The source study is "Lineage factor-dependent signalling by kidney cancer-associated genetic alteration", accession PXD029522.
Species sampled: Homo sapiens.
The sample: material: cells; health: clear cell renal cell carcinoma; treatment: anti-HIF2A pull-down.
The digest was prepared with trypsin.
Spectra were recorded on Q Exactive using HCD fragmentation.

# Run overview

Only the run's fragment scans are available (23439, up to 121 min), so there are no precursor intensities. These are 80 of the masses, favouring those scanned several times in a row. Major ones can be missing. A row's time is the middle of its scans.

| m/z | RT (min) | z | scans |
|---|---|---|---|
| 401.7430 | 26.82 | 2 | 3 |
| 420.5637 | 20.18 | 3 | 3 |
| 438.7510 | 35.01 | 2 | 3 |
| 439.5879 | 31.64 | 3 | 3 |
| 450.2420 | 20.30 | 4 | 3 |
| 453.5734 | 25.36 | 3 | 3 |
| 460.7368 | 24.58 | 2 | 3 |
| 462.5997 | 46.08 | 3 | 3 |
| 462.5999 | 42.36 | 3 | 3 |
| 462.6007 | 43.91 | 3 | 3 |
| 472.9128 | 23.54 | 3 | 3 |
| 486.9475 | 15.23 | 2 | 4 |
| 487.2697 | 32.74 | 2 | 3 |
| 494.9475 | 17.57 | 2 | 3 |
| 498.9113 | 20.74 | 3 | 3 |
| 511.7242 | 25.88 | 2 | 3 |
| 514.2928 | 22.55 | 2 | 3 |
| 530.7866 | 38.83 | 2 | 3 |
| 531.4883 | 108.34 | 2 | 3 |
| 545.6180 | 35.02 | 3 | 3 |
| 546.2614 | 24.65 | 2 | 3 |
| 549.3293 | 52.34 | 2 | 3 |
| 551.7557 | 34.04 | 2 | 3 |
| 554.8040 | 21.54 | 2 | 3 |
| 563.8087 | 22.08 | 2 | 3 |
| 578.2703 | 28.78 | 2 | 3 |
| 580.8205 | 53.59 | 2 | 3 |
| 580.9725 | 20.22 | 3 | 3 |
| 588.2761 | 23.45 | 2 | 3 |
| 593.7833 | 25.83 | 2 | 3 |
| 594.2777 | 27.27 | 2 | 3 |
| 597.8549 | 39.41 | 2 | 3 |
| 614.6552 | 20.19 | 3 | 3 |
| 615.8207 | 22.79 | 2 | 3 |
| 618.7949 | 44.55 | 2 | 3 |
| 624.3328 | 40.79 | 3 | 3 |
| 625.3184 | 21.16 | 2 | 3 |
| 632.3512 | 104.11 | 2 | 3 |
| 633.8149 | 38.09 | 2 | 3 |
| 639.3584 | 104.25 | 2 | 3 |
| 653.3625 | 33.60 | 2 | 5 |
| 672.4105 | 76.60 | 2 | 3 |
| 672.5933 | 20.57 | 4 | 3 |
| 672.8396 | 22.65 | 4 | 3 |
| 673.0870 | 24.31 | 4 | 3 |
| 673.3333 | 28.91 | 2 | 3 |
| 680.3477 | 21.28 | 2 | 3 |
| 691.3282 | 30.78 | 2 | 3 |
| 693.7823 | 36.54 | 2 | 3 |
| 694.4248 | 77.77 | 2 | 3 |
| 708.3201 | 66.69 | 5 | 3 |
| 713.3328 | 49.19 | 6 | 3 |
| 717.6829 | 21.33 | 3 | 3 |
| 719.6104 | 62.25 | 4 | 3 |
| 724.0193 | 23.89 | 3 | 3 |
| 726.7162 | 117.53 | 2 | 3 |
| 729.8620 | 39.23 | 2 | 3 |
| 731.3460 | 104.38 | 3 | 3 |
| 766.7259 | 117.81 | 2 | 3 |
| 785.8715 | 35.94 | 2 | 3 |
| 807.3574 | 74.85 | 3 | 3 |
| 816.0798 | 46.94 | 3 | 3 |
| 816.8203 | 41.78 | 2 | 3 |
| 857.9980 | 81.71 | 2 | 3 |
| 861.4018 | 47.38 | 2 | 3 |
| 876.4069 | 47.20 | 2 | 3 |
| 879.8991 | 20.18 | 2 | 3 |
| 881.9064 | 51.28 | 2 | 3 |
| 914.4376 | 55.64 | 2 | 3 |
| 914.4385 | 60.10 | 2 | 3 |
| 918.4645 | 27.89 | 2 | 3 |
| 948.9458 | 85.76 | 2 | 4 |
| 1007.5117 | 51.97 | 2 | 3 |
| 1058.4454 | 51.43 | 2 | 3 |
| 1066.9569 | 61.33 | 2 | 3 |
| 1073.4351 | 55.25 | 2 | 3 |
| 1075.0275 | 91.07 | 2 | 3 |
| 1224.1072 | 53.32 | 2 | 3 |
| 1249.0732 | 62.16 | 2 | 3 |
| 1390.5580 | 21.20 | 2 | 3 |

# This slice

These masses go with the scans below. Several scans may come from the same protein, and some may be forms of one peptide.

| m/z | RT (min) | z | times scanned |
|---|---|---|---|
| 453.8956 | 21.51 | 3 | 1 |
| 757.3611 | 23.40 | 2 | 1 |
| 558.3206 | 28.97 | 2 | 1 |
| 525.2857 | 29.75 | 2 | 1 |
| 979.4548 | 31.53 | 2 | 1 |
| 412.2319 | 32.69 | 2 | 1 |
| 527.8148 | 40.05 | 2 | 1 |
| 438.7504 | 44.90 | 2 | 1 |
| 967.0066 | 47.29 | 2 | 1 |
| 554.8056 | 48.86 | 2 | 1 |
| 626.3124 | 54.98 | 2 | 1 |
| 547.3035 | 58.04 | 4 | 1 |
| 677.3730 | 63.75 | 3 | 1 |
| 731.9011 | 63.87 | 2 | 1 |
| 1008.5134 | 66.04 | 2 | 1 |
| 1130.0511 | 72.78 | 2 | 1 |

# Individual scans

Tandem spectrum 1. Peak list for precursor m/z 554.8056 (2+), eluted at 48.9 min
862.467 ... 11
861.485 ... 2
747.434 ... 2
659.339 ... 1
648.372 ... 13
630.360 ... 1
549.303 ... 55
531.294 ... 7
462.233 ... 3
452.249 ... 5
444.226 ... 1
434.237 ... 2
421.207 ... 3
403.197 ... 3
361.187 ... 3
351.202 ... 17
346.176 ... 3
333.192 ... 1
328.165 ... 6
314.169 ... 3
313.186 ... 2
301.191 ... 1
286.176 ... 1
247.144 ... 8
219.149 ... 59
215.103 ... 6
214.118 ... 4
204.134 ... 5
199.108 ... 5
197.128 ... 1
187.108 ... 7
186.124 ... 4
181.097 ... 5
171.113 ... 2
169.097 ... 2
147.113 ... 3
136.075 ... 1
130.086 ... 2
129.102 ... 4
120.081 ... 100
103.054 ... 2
Candidate sequences:
#1 FVN(deam)VVPTFGK	90%
Explained peaks: 120.081 = Imm-F | 219.149 = a2 | 549.303 = y5 | 351.202 = y3 | 648.372 = y6 | 862.467 = y8 | 247.144 = b2 | 187.108 = y2-NH3 | 531.294 = y5-H2O | 328.165 = internal PTF-H2O | 215.103 = internal VN(deam) | 181.097 = internal PT-H2O | 204.134 = y2 | 199.108 = internal PT | 452.249 = y4 | 186.124 = y2-H2O | 129.102 = y1-H2O | 403.197 = internal PTFG | 147.113 = y1 | 346.176 = internal PTF | 314.169 = internal VN(deam)V | 434.237 = y4-H2O | 171.113 = internal PT-CO | 130.086 = y1-NH3 | 747.434 = y7 | 630.360 = y6-H2O | 197.128 = internal VP | 333.192 = y3-H2O

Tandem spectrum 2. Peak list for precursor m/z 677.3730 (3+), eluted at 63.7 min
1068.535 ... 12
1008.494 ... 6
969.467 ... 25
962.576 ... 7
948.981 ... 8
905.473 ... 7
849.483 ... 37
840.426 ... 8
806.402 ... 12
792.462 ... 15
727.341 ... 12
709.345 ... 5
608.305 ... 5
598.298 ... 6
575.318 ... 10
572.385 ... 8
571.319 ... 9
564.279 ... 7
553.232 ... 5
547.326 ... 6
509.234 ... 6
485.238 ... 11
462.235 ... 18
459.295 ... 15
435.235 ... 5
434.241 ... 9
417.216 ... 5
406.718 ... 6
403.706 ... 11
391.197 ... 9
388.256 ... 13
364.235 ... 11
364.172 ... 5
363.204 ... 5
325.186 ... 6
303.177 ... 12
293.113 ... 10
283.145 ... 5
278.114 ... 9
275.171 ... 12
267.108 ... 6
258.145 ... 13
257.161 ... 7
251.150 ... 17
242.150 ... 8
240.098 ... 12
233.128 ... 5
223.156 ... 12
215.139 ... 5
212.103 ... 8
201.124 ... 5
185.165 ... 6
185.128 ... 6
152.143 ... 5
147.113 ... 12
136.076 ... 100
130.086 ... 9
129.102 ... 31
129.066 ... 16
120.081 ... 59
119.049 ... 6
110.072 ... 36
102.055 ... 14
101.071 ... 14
Candidate sequences:
#1 YPTVHEIEVIGGYLALQK	99%
Explained peaks: 136.076 = Imm-Y | 849.483 = y8 | 110.072 = Imm-H | 129.102 = y1-H2O | 969.467 = b8 | 792.462 = y7 | 459.295 = y4 | 102.055 = Imm-E | 101.071 = Imm-Q | 258.145 = y2-NH3 | 388.256 = y3 | 1068.535 = b9 | 147.113 = y1 | 275.171 = y2 | 727.341 = b6 | 485.238 = b8++ | 278.114 = internal GGY | 391.197 = internal IGGY | 130.086 = y1-NH3 | 840.426 = b7 | 242.150 = internal LQ | 257.161 = y2-H2O | 564.279 = internal PTVHE | 962.576 = y9 | 267.108 = internal HE | 598.298 = b5 | 509.234 = internal HEIE | 185.128 = internal LA | 233.128 = a2 | 201.124 = internal TV | 435.235 = internal PTVH | 364.172 = b6++

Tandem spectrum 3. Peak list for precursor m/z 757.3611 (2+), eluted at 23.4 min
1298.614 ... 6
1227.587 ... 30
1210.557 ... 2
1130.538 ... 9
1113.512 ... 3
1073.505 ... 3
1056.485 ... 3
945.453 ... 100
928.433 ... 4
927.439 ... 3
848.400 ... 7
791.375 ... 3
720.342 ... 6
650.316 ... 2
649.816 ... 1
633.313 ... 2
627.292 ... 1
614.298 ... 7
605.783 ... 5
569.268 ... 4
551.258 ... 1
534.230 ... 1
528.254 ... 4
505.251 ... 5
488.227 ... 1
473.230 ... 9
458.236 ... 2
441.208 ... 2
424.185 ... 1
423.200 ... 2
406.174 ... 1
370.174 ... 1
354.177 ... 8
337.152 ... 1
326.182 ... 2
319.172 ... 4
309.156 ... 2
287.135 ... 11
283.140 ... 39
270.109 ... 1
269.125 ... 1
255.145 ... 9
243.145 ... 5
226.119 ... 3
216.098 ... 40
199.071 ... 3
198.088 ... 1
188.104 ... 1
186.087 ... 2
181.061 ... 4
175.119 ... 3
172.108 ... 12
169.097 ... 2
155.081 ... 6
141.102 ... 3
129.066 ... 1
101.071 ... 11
Candidate sequences:
#1 SQAPGQPGASQWGSR	99%
Explained peaks: 945.453 = y9 | 216.098 = b2 | 283.140 = internal PGQ | 1227.587 = y12 | 287.135 = b3 | 101.071 = Imm-Q | 1130.538 = y11 | 473.230 = y9++ | 354.177 = internal QAPG | 848.400 = y8 | 614.298 = y12++ | 155.081 = internal PG | 720.342 = y6 | 1298.614 = y13 | 605.783 = y12-NH3++ | 505.251 = y4 | 319.172 = y3 | 528.254 = y10-H2O++ | 928.433 = y9-NH3 | 569.268 = b6 | 199.071 = b2-NH3 | 226.119 = internal QP | 927.439 = y9-H2O | 791.375 = y7 | 1056.485 = y10-NH3 | 1113.512 = y11-NH3 | 175.119 = y1 | 1073.505 = y10 | 141.102 = internal AP-CO | 169.097 = internal AP | 441.208 = b5 | 633.313 = y5 | 650.316 = y13++ iso1 | 1210.557 = y12-NH3 | 423.200 = b5-H2O | 186.087 = internal GQ | 270.109 = b3-NH3 | 269.125 = b3-H2O | 649.816 = y13++ | 188.104 = a2 | 551.258 = b6-H2O | 488.227 = y4-NH3 | 198.088 = b2-H2O | 129.066 = internal GA | 627.292 = internal PGASQW | 424.185 = b5-NH3

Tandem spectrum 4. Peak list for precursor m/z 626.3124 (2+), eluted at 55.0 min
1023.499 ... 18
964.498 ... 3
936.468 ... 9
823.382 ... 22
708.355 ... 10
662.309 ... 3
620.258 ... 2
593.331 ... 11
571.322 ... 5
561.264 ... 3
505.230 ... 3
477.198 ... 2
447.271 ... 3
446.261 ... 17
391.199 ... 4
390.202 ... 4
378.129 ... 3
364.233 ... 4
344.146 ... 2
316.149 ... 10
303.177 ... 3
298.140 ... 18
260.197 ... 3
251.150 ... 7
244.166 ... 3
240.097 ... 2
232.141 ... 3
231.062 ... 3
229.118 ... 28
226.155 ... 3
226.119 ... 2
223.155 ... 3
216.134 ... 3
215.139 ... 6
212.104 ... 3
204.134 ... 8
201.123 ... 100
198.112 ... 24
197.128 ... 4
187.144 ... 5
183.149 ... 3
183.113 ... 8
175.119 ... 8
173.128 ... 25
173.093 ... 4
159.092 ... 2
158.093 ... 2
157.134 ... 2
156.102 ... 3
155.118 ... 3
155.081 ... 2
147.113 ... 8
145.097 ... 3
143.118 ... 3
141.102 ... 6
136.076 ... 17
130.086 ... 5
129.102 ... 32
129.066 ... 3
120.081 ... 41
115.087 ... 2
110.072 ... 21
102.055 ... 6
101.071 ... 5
Candidate sequences:
#1 DLSLDDFK(glut)GK	90%
Explained peaks: 201.123 = a2 | 120.081 = Imm-F | 129.102 = y1-H2O | 229.118 = b2 | 823.382 = y6 | 298.140 = b3-H2O | 1023.499 = y8 | 446.261 = y3 | 593.331 = y4 | 708.355 = y5 | 316.149 = b3 | 936.468 = y7 | 147.113 = y1 | 204.134 = y2 | 130.086 = y1-NH3 | 390.202 = internal FK(glut) | 505.230 = internal DFK(glut) | 378.129 = internal DDF | 231.062 = internal DD | 344.146 = internal LDD | 620.258 = internal DDFK(glut)

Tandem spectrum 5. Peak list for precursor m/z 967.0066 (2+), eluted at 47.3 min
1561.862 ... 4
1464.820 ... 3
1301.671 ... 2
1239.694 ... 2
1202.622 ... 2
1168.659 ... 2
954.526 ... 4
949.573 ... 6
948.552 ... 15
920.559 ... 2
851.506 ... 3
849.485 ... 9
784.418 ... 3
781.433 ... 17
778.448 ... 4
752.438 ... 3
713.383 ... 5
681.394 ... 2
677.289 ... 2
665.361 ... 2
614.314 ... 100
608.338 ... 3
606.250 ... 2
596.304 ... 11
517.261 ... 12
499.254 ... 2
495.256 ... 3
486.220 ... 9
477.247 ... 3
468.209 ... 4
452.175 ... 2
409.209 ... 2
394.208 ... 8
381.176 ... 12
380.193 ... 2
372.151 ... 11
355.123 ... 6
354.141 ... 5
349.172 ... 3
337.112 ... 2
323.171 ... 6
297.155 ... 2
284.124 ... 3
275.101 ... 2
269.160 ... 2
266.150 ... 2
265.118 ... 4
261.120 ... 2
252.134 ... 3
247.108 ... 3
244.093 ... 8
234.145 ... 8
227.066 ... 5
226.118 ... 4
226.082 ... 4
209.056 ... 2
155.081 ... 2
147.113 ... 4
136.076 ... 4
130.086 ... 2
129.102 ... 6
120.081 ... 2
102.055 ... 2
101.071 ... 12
Candidate sequences:
#1 QDQPPGAATLGLAVPPADSK	99%
Explained peaks: 614.314 = y6 | 781.433 = y17++ | 517.261 = y5 | 101.071 = a1 | 381.176 = internal PPAD | 372.151 = b3 | 596.304 = y6-H2O | 234.145 = y2 | 244.093 = b2 | 394.208 = internal PPGAA | 355.123 = b3-NH3 | 323.171 = internal QPP | 129.102 = y1-H2O | 713.383 = y7 | 354.141 = b3-H2O | 227.066 = b2-NH3 | 147.113 = y1 | 226.118 = internal QP | 1561.862 = y17 | 226.082 = b2-H2O | 468.209 = internal PPADS | 954.526 = y10 | 495.256 = internal PPGAAT | 349.172 = y3 | 252.134 = internal PPG | 284.124 = internal PAD | 784.418 = y8 | 452.175 = b4-NH3 | 130.086 = y1-NH3 | 677.289 = b7-NH3 | 499.254 = y5-H2O | 1168.659 = y12 | 266.150 = internal PPA | 380.193 = internal QPPG | 1239.694 = y13 | 1202.622 = b13-H2O | 297.155 = internal PGAA | 606.250 = b6-NH3 | 155.081 = internal PG

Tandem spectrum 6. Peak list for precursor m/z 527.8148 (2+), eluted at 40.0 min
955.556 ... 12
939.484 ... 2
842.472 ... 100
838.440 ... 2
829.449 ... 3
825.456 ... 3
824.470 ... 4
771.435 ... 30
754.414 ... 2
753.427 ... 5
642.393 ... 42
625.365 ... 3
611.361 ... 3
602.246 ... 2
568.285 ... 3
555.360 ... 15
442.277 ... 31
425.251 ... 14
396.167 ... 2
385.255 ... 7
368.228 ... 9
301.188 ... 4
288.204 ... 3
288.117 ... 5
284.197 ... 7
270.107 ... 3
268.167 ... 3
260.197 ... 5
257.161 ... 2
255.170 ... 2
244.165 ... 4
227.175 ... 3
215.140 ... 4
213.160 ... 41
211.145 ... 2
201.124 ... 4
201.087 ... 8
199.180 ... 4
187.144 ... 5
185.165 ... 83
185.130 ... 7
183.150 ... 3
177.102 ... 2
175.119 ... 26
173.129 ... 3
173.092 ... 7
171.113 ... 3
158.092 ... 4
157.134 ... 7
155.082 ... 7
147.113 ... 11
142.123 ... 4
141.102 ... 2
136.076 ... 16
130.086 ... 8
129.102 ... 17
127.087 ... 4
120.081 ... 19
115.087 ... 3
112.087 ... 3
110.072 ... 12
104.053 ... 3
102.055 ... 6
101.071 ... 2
Candidate sequences:
#1 VLAESLGPLR	99%
Explained peaks: 842.472 = y8 | 185.165 = a2 | 642.393 = y6 | 213.160 = b2 | 442.277 = y4 | 771.435 = y7 | 175.119 = y1 | 555.360 = y5 | 425.251 = y4-NH3 | 955.556 = y9 | 368.228 = y3-NH3 | 201.087 = internal AE | 284.197 = b3 | 173.092 = internal AE-CO | 157.134 = internal LA-CO | 185.130 = internal LA | 155.082 = internal GP | 385.255 = y3 | 102.055 = Imm-E | 288.117 = internal AES | 753.427 = y7-H2O | 127.087 = internal GP-CO | 158.092 = y1-NH3 | 201.124 = internal SL | 824.470 = y8-H2O | 270.107 = internal AES-H2O | 288.204 = y2 | 183.150 = internal PL-CO | 625.365 = y6-NH3 | 268.167 = internal LGP | 112.087 = Imm-R-NH3 | 173.129 = internal SL-CO | 171.113 = internal LG | 211.145 = internal PL | 754.414 = y7-NH3

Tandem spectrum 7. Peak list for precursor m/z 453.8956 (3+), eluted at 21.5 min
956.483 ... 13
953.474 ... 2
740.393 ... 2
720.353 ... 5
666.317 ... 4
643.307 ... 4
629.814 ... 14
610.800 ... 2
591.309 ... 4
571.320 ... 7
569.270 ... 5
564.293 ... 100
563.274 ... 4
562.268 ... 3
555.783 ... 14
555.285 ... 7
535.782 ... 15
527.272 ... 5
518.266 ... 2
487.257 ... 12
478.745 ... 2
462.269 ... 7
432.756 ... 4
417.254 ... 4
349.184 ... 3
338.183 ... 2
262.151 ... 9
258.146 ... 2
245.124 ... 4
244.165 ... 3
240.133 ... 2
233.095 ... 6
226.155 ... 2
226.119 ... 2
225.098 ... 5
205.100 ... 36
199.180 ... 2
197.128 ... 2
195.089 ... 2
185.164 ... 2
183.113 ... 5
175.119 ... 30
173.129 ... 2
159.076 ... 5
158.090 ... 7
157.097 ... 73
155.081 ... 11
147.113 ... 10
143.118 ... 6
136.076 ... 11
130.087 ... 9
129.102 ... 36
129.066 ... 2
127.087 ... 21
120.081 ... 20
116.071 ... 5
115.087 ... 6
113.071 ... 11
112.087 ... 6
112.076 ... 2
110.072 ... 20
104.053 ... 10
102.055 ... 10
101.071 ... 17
Candidate sequences:
#1 TMGPPREELSSR	99%
Explained peaks: 564.293 = y10++ | 205.100 = a2 | 175.119 = y1 | 127.087 = internal GP-CO | 535.782 = y9++ | 555.783 = y10-NH3++ | 629.814 = y11++ | 956.483 = y8-NH3 | 487.257 = y8++ | 155.081 = internal GP | 102.055 = Imm-E | 104.053 = Imm-M | 262.151 = y2 | 555.285 = y10-H2O++ | 462.269 = y4 | 158.090 = y1-NH3 | 233.095 = b2 | 112.087 = Imm-R-NH3 | 527.272 = y9-NH3++ | 720.353 = y6 | 245.124 = y2-NH3 | 591.309 = y5 | 349.184 = y3 | 478.745 = y8-NH3++

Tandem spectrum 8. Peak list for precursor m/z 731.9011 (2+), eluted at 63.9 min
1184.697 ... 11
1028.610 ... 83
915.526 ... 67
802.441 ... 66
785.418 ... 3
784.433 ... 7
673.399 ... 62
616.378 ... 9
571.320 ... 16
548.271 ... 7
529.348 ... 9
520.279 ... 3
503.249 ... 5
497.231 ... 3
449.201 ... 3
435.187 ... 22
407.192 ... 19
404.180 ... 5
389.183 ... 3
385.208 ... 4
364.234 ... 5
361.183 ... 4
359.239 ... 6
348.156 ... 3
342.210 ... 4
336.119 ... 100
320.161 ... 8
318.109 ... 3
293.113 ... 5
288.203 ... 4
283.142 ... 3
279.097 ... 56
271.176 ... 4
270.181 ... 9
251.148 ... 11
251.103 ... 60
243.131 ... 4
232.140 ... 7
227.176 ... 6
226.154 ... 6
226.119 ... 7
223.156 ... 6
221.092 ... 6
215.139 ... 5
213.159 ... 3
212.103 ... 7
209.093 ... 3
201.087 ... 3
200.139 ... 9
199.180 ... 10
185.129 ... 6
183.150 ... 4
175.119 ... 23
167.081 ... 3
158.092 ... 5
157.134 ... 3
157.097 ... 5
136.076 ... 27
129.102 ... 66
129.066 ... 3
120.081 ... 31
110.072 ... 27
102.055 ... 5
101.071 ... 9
Candidate sequences:
#1 DYGVLLEGSGLALR	99%
Explained peaks: 336.119 = b3 | 1028.610 = y10 | 915.526 = y9 | 129.102 = internal GV-CO | 802.441 = y8 | 673.399 = y7 | 251.103 = a2 | 279.097 = b2 | 136.076 = Imm-Y | 175.119 = y1 | 435.187 = b4 | 407.192 = a4 | 1184.697 = y12 | 199.180 = internal LL-CO | 529.348 = y5 | 270.181 = internal GVL | 616.378 = y6 | 320.161 = internal YGV | 784.433 = y8-H2O | 548.271 = b5 | 227.176 = internal LL | 359.239 = y3 | 221.092 = internal YG | 185.129 = internal LA | 157.097 = internal GV | 158.092 = y1-NH3 | 102.055 = Imm-E | 288.203 = y2 | 342.210 = y3-NH3 | 271.176 = y2-NH3 | 520.279 = a5 | 318.109 = b3-H2O | 213.159 = internal VL | 157.134 = internal LA-CO | 785.418 = y8-NH3

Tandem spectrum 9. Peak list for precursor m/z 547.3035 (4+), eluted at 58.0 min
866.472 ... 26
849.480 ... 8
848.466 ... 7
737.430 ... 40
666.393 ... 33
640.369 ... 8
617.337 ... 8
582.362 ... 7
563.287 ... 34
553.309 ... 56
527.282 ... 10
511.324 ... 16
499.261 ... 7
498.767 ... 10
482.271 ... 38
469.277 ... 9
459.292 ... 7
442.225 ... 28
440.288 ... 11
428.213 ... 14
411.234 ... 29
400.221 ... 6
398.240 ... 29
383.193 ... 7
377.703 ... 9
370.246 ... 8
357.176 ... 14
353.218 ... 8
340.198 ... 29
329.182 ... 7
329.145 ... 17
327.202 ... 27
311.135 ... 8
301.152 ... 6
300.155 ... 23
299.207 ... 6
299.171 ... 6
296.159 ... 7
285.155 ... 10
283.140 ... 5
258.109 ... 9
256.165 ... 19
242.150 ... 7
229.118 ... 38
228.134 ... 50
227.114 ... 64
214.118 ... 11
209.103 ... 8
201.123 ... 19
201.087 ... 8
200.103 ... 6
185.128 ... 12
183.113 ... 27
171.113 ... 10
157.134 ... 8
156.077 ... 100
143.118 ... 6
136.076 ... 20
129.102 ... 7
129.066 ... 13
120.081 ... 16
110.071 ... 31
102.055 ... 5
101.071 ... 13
Against scan 2, the neutral mass is about 156.09 Da heavier. Shared peaks include that scan's y4 and y8. Shifted by that mass, divided by the ion's charge: scan 2's b6++ to 442.225 (b7++ here), b8++ to 563.287 (b9++ here).
Candidate sequences:
#1 RYPTVHEIEVIGGYLALQK	90%
Explained peaks: 563.287 = b9++ | 110.071 = Imm-H | 442.225 = b7++ | 136.076 = Imm-Y | 101.071 = Imm-Q | 498.767 = b8++ | 377.703 = b6++ | 849.480 = y8 | 617.337 = b5 | 370.246 = y3-H2O | 459.292 = y4 | 129.102 = y1-H2O | 102.055 = Imm-E

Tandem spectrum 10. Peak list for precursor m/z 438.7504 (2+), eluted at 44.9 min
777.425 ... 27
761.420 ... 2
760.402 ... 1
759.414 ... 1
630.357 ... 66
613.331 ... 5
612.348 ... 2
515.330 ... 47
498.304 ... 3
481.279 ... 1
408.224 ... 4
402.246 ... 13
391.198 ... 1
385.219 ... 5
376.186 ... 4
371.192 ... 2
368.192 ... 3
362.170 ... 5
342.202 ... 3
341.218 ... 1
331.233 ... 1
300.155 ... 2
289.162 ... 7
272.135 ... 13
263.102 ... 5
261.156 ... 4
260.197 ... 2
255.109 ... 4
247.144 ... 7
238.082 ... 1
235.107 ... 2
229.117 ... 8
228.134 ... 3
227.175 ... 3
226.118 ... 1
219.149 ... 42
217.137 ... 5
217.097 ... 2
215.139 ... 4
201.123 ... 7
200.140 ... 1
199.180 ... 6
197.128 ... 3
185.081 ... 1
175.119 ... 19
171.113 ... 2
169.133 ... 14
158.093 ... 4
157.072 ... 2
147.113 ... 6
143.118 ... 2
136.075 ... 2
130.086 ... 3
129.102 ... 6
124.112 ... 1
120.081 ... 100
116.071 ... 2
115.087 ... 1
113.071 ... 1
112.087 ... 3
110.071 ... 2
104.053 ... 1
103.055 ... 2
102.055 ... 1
Candidate sequences:
#1 VFDLLNR	99%
Explained peaks: 120.081 = Imm-F | 630.357 = y5 | 515.330 = y4 | 219.149 = a2 | 777.425 = y6 | 175.119 = y1 | 272.135 = y2-NH3 | 402.246 = y3 | 229.117 = internal DL | 201.123 = internal DL-CO | 289.162 = y2 | 247.144 = b2 | 199.180 = internal LL-CO | 385.219 = y3-NH3 | 263.102 = internal FD | 362.170 = b3 | 613.331 = y5-NH3 | 158.093 = y1-NH3 | 376.186 = internal FDL | 112.087 = Imm-R-NH3 | 498.304 = y4-NH3 | 228.134 = internal LN | 227.175 = internal LL | 342.202 = internal DLL | 235.107 = internal FD-CO | 612.348 = y5-H2O | 760.402 = y6-NH3 | 200.140 = internal LN-CO | 341.218 = internal LLN | 759.414 = y6-H2O

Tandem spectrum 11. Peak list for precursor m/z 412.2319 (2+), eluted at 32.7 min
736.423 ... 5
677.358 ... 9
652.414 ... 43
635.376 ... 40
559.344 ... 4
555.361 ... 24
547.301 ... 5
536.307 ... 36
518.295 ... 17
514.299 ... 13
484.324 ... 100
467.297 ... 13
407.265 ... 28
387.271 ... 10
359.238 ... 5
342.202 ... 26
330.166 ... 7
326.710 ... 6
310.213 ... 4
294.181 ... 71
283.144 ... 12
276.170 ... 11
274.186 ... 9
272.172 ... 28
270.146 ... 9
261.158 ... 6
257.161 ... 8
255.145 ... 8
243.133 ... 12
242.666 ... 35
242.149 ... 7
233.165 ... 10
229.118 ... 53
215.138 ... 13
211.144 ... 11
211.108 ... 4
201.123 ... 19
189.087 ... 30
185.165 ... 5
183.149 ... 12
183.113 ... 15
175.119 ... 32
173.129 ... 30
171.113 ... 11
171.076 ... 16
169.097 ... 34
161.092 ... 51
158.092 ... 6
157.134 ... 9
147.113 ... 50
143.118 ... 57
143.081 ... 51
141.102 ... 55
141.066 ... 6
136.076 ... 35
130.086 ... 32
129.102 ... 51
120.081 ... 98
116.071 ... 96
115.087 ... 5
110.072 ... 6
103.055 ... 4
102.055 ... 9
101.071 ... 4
Candidate sequences:
#1 STVELFK	90%
#2 STVEIFK	10%
Mass alone cannot separate the I and L versions.
Explained peaks under the best match: 120.081 = Imm-F | 294.181 = y2 | 129.102 = y1-H2O | 161.092 = a2 | 147.113 = y1 | 635.376 = y5 | 536.307 = y4 | 130.086 = y1-NH3 | 189.087 = b2 | 407.265 = y3 | 342.202 = internal VEL | 518.295 = y4-H2O | 171.076 = b2-H2O | 276.170 = y2-H2O | 102.055 = Imm-E | 270.146 = b3-H2O | 330.166 = internal TVE | 736.423 = y6

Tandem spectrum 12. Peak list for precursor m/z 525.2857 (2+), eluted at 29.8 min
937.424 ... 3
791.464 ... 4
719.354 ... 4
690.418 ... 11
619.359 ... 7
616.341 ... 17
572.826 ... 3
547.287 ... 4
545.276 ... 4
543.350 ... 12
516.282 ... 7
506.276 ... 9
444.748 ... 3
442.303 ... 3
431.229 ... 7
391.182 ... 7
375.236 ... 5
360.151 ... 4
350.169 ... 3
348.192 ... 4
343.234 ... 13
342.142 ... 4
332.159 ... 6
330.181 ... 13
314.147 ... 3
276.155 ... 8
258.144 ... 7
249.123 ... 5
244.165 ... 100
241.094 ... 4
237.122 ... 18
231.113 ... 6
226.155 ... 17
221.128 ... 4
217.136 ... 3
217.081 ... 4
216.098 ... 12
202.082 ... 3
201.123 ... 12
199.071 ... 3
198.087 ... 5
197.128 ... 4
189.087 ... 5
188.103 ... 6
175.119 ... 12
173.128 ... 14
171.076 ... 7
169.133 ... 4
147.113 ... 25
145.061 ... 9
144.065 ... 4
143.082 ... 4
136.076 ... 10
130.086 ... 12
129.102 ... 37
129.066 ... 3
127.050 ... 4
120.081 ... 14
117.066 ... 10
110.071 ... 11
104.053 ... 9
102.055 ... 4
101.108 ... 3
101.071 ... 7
Candidate sequences:
#1 GSNTFTVVPK	99%
Explained peaks: 244.165 = y2 | 129.102 = y1-H2O | 147.113 = y1 | 226.155 = y2-H2O | 173.128 = internal TV-CO | 120.081 = Imm-F | 343.234 = y3 | 330.181 = internal FTV-H2O | 130.086 = y1-NH3 | 216.098 = internal NT | 201.123 = internal TV | 543.350 = y5 | 690.418 = y6 | 117.066 = a2 | 145.061 = b2 | 516.282 = parent-H2O++ | 332.159 = a4 | 231.113 = internal TF-H2O | 188.103 = internal NT-CO | 198.087 = internal NT-H2O | 249.123 = internal TF | 169.133 = internal VP-CO | 197.128 = internal VP | 127.050 = b2-H2O | 241.094 = b3-H2O | 791.464 = y7 | 348.192 = internal FTV | 221.128 = internal TF-CO | 342.142 = b4-H2O | 360.151 = b4 | 101.108 = Imm-K | 442.303 = y4 | 444.748 = y8-NH3++ | 202.082 = internal SN | 350.169 = internal TFT

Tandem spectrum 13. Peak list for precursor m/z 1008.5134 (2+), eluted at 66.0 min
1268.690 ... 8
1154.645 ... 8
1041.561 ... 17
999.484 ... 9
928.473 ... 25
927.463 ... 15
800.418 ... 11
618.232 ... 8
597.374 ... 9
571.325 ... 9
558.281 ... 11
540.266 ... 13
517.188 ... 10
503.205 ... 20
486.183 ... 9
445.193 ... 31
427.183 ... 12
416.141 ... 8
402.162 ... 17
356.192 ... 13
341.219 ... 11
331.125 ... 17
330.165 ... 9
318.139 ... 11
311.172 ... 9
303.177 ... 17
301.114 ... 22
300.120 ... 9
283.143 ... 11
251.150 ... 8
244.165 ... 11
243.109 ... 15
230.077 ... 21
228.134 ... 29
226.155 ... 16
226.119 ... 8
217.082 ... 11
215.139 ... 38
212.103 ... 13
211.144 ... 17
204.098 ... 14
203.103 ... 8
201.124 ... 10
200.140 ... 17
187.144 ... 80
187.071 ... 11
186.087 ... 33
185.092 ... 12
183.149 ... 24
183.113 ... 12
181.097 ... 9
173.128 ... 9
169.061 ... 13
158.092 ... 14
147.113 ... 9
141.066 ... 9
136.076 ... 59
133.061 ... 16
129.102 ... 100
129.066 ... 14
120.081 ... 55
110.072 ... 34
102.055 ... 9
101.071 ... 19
Candidate sequences:
#1 TIDDLKNQILNLTTDNAN	99%
Explained peaks: 187.144 = a2 | 215.139 = b2 | 186.087 = y2-H2O | 445.193 = b4 | 928.473 = b8 | 301.114 = y3-NH3 | 101.071 = Imm-Q | 402.162 = internal TDNA | 1041.561 = b9 | 331.125 = internal TDN | 133.061 = y1 | 204.098 = y2 | 356.192 = internal NQI | 540.266 = b5-H2O | 427.183 = b4-H2O | 800.418 = b7 | 187.071 = y2-NH3 | 318.139 = y3 | 558.281 = b5 | 341.219 = internal ILN | 517.188 = y5-NH3 | 330.165 = b3 | 416.141 = y4-NH3 | 1154.645 = b10 | 618.232 = y6-NH3 | 1268.690 = b11

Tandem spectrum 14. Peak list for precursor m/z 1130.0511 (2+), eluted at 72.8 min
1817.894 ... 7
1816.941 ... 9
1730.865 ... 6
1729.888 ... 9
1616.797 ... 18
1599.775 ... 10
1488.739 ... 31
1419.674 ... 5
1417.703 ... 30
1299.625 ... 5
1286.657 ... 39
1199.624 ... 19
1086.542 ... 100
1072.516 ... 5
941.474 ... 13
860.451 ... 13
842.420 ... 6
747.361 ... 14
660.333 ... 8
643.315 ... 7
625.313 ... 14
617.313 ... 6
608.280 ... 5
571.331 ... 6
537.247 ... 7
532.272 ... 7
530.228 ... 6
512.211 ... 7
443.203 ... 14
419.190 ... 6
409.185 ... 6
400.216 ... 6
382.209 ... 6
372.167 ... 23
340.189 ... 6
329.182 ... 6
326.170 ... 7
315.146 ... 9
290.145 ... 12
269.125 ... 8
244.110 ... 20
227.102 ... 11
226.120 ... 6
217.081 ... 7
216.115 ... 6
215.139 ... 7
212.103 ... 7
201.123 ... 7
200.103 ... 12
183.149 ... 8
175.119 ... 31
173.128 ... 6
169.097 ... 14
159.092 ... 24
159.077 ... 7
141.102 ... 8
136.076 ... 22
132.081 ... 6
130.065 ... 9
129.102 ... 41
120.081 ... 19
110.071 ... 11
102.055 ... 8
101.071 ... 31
Candidate sequences:
#1 GWQASLQAMSLPELSGALEDR	90%
Explained peaks: 1086.542 = y10 | 1286.657 = y12 | 1488.739 = y14 | 101.071 = Imm-Q | 175.119 = y1 | 1417.703 = y13 | 159.092 = Imm-W | 372.167 = b3 | 244.110 = b2 | 1199.624 = y11 | 1616.797 = y15 | 747.361 = y7 | 625.313 = b6-H2O | 443.203 = b4 | 860.451 = y8 | 290.145 = y2 | 200.103 = internal QA | 227.102 = internal PE | 1599.775 = b15 | 1729.888 = y16 | 315.146 = internal WQ | 102.055 = Imm-E | 660.333 = y6 | 159.077 = internal AS | 532.272 = y4 | 201.123 = internal SL | 643.315 = b6 | 216.115 = a2 | 530.228 = b5 | 419.190 = y3 | 400.216 = internal QASL | 329.182 = internal SLQ | 842.420 = b8 | 340.189 = internal LPE | 173.128 = internal SL-CO

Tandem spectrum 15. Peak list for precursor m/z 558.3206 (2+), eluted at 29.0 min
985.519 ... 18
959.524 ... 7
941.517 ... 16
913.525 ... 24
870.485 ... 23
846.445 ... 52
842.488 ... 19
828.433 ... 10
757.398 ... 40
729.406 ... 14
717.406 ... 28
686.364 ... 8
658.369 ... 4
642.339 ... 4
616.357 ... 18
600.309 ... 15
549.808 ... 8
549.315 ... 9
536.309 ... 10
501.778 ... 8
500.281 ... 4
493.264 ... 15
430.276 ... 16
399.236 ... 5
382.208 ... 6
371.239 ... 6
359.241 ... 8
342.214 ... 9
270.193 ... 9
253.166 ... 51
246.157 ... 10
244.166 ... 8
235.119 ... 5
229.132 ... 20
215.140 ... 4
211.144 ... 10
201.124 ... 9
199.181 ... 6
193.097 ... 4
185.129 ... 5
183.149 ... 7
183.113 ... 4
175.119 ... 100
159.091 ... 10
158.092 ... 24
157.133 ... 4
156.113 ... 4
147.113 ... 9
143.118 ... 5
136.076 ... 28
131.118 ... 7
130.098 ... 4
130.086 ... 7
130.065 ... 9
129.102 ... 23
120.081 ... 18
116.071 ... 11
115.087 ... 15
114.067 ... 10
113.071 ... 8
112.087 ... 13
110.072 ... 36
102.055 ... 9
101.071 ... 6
Candidate sequences:
#1 LRETWALAR	99%
Explained peaks: 175.119 = y1 | 846.445 = y7 | 253.166 = b2-NH3 | 757.398 = b6 | 717.406 = y6 | 158.092 = y1-NH3 | 913.525 = a8 | 870.485 = b7 | 229.132 = y2-NH3 | 842.488 = a7 | 616.357 = y5 | 985.519 = y8-NH3 | 430.276 = y4 | 941.517 = b8 | 493.264 = y8-NH3++ | 729.406 = a6 | 112.087 = Imm-R-NH3 | 246.157 = y2 | 159.091 = Imm-W | 828.433 = y7-H2O | 102.055 = Imm-E | 270.193 = b2 | 342.214 = y3-NH3 | 549.315 = parent-H2O++ | 501.778 = y8++ | 686.364 = b5 | 549.808 = parent-NH3++ | 359.241 = y3 | 382.208 = b3-NH3 | 371.239 = a3 | 185.129 = internal AL | 399.236 = b3 | 658.369 = a5 | 500.281 = b4 | 157.133 = internal AL-CO

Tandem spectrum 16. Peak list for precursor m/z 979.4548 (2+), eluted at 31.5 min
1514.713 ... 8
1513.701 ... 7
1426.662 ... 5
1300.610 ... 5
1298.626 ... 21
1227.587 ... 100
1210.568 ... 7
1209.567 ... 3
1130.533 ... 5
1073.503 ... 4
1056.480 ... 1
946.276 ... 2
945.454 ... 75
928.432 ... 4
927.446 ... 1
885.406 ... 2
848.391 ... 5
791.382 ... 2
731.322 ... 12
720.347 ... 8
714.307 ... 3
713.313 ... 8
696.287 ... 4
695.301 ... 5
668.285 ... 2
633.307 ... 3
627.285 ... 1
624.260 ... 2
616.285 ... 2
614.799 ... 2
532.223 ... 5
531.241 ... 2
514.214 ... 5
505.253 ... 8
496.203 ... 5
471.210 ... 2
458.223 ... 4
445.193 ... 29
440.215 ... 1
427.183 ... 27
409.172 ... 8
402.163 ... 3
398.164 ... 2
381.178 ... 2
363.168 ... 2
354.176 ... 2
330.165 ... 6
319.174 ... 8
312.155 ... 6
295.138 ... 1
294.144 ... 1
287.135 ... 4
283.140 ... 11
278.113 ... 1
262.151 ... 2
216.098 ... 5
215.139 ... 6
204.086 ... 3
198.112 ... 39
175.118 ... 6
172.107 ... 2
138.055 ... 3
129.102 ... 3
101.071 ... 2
Against scan 3, this peptide measures about 444.19 Da heavier. Recurring here: that scan's y6, y7, y8, y9, y10, y11, y12 and y13. Shifted by that mass: that scan's b3 to 731.322 (b6 here), b5 to 885.406 (b8 here).
Candidate sequences:
#1 DSK(glut)SQAPGQPGASQWGSR	90%
Explained peaks: 1227.587 = y12 | 945.454 = y9 | 445.193 = b3 | 427.183 = b3-H2O | 1298.626 = y13 | 731.322 = b6 | 283.140 = internal PGQ | 713.313 = b6-H2O | 720.347 = y6 | 505.253 = y4 | 319.174 = y3 | 1514.713 = y15 iso1 | 1210.568 = y12-NH3 | 1513.701 = y15 | 175.118 = y1 | 312.155 = internal SK(glut)-H2O | 330.165 = internal SK(glut) | 514.214 = b4-H2O | 1130.533 = y11 | 532.223 = b4 | 1426.662 = y14 | 216.098 = internal SQ | 848.391 = y8 | 928.432 = y9-NH3 | 287.135 = internal SQA | 458.223 = internal K(glut)SQ | 1073.503 = y10 | 1209.567 = y12-H2O | 633.307 = y5 | 714.307 = b6-NH3 | 354.176 = internal QAPG | 885.406 = b8 | 101.071 = Imm-Q | 616.285 = y5-NH3 | 262.151 = y2 | 791.382 = y7 | 627.285 = internal PGASQW | 440.215 = internal K(glut)SQ-H2O | 1056.480 = y10-NH3 | 927.446 = y9-H2O

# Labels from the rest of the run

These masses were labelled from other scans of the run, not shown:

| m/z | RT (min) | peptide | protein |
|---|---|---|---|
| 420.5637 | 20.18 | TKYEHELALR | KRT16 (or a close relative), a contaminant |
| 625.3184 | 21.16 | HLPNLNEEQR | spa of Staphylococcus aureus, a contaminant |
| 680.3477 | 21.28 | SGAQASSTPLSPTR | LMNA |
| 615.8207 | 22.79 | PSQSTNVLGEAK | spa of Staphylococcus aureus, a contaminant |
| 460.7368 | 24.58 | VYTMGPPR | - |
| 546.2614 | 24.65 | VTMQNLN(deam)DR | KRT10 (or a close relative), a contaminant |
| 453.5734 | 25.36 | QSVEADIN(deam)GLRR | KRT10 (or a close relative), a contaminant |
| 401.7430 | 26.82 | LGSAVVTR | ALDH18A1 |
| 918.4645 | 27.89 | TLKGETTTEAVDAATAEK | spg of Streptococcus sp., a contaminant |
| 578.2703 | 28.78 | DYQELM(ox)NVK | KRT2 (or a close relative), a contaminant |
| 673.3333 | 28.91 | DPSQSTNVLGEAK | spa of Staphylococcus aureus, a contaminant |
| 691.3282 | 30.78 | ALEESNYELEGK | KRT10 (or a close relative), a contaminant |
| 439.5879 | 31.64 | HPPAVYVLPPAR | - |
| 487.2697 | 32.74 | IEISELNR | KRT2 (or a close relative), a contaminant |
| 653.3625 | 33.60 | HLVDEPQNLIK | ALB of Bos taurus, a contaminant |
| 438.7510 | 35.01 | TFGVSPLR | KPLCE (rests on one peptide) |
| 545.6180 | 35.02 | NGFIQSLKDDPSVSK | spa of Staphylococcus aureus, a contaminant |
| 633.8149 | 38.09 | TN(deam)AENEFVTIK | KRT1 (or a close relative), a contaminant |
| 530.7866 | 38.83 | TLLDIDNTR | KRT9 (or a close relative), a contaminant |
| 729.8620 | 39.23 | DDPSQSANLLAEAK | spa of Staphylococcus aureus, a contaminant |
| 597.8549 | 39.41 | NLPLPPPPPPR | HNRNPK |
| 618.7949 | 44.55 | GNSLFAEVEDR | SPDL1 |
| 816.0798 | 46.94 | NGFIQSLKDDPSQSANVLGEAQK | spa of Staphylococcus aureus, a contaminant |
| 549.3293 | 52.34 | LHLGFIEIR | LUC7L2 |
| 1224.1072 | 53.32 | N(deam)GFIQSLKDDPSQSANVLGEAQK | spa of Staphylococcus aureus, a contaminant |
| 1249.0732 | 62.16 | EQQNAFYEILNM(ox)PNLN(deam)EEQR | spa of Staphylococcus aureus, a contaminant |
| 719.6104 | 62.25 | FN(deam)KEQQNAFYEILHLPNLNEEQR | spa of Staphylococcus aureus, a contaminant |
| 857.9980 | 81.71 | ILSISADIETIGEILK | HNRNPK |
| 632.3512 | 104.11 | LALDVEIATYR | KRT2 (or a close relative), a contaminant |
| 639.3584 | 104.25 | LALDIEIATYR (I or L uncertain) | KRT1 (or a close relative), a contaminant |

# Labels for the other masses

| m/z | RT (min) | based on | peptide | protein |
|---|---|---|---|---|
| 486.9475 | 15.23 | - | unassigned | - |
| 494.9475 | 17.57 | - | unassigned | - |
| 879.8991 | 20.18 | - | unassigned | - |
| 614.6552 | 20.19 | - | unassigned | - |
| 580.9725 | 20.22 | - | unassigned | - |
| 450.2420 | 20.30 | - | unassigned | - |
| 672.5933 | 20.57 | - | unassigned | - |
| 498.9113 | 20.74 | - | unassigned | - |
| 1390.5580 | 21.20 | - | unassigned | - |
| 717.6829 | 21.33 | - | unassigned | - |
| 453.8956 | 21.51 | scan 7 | TMGPPREELSSR | - |
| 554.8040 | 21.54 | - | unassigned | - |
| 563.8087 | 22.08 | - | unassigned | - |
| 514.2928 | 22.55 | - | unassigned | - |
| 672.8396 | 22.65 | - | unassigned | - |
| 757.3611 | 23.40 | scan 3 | SQAPGQPGASQWGSR | DAZAP1 |
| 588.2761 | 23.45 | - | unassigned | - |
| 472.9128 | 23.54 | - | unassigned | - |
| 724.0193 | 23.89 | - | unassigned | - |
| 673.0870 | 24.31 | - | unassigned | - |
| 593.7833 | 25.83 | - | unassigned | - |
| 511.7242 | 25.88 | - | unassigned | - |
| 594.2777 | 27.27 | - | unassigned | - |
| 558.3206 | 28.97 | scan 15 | LRETWALAR | ANKS3 |
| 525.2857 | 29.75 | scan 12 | GSNTFTVVPK | TPRN |
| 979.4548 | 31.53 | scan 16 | DSK(glut)SQAPGQPGASQWGSR | DAZAP1 |
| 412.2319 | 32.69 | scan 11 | STVELFK | PON1 (or a close relative) |
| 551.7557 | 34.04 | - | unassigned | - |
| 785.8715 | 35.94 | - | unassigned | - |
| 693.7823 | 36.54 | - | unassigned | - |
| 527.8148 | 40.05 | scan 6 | VLAESLGPLR | TPRN |
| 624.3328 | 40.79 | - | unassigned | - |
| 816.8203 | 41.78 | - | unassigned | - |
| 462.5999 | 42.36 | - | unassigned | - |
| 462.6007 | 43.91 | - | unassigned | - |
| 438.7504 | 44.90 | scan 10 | VFDLLNR | KIF2A |
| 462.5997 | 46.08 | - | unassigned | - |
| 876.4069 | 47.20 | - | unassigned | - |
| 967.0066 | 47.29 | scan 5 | QDQPPGAATLGLAVPPADSK | ANKS3 |
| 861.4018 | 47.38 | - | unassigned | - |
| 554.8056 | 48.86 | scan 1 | FVN(deam)VVPTFGK | FAU |
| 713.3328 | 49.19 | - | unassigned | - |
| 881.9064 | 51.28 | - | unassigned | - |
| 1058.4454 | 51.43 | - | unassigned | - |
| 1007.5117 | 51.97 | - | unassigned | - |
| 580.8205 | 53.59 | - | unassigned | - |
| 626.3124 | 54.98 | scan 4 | DLSLDDFK(glut)GK | PRDX3 |
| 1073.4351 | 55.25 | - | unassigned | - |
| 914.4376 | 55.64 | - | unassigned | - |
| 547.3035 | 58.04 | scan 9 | RYPTVHEIEVIGGYLALQK | TPRN |
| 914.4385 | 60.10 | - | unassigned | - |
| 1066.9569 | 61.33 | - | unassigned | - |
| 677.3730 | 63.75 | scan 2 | YPTVHEIEVIGGYLALQK | TPRN |
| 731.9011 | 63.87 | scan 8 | DYGVLLEGSGLALR | PRDX3 |
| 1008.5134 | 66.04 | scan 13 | TIDDLKNQILNLTTDNAN | KRT10 (or a close relative), a contaminant |
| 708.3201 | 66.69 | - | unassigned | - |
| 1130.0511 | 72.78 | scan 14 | GWQASLQAMSLPELSGALEDR | ANKS3 |
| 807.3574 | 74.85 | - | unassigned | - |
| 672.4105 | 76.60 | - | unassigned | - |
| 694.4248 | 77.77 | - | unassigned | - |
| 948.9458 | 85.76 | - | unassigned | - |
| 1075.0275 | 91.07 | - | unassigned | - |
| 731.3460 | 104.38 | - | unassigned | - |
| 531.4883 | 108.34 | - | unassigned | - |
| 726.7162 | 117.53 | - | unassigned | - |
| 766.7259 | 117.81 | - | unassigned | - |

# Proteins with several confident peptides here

- Scans 2, 6, 9 and 12: 4 peptides of Taperin (TPRN, Q4KMQ1). These scans cover residues 48-57, 497-506 and 545-563 of its 711 residues.
- Scans 3 and 16: 2 peptides of DAZ-associated protein 1 (DAZAP1, Q96EP5). These scans cover residues 192-209 of its 407 residues.
- Scans 4 and 8: 2 peptides of Thioredoxin-dependent peroxide reductase, mitochondrial (PRDX3, P30048). These scans cover residues 84-93 and 171-184 of its 256 residues.
- Scans 5, 14 and 15: 3 peptides of Ankyrin repeat and SAM domain-containing protein 3 (ANKS3, Q6ZW76). These scans cover residues 557-565 and 587-627 of its 656 residues.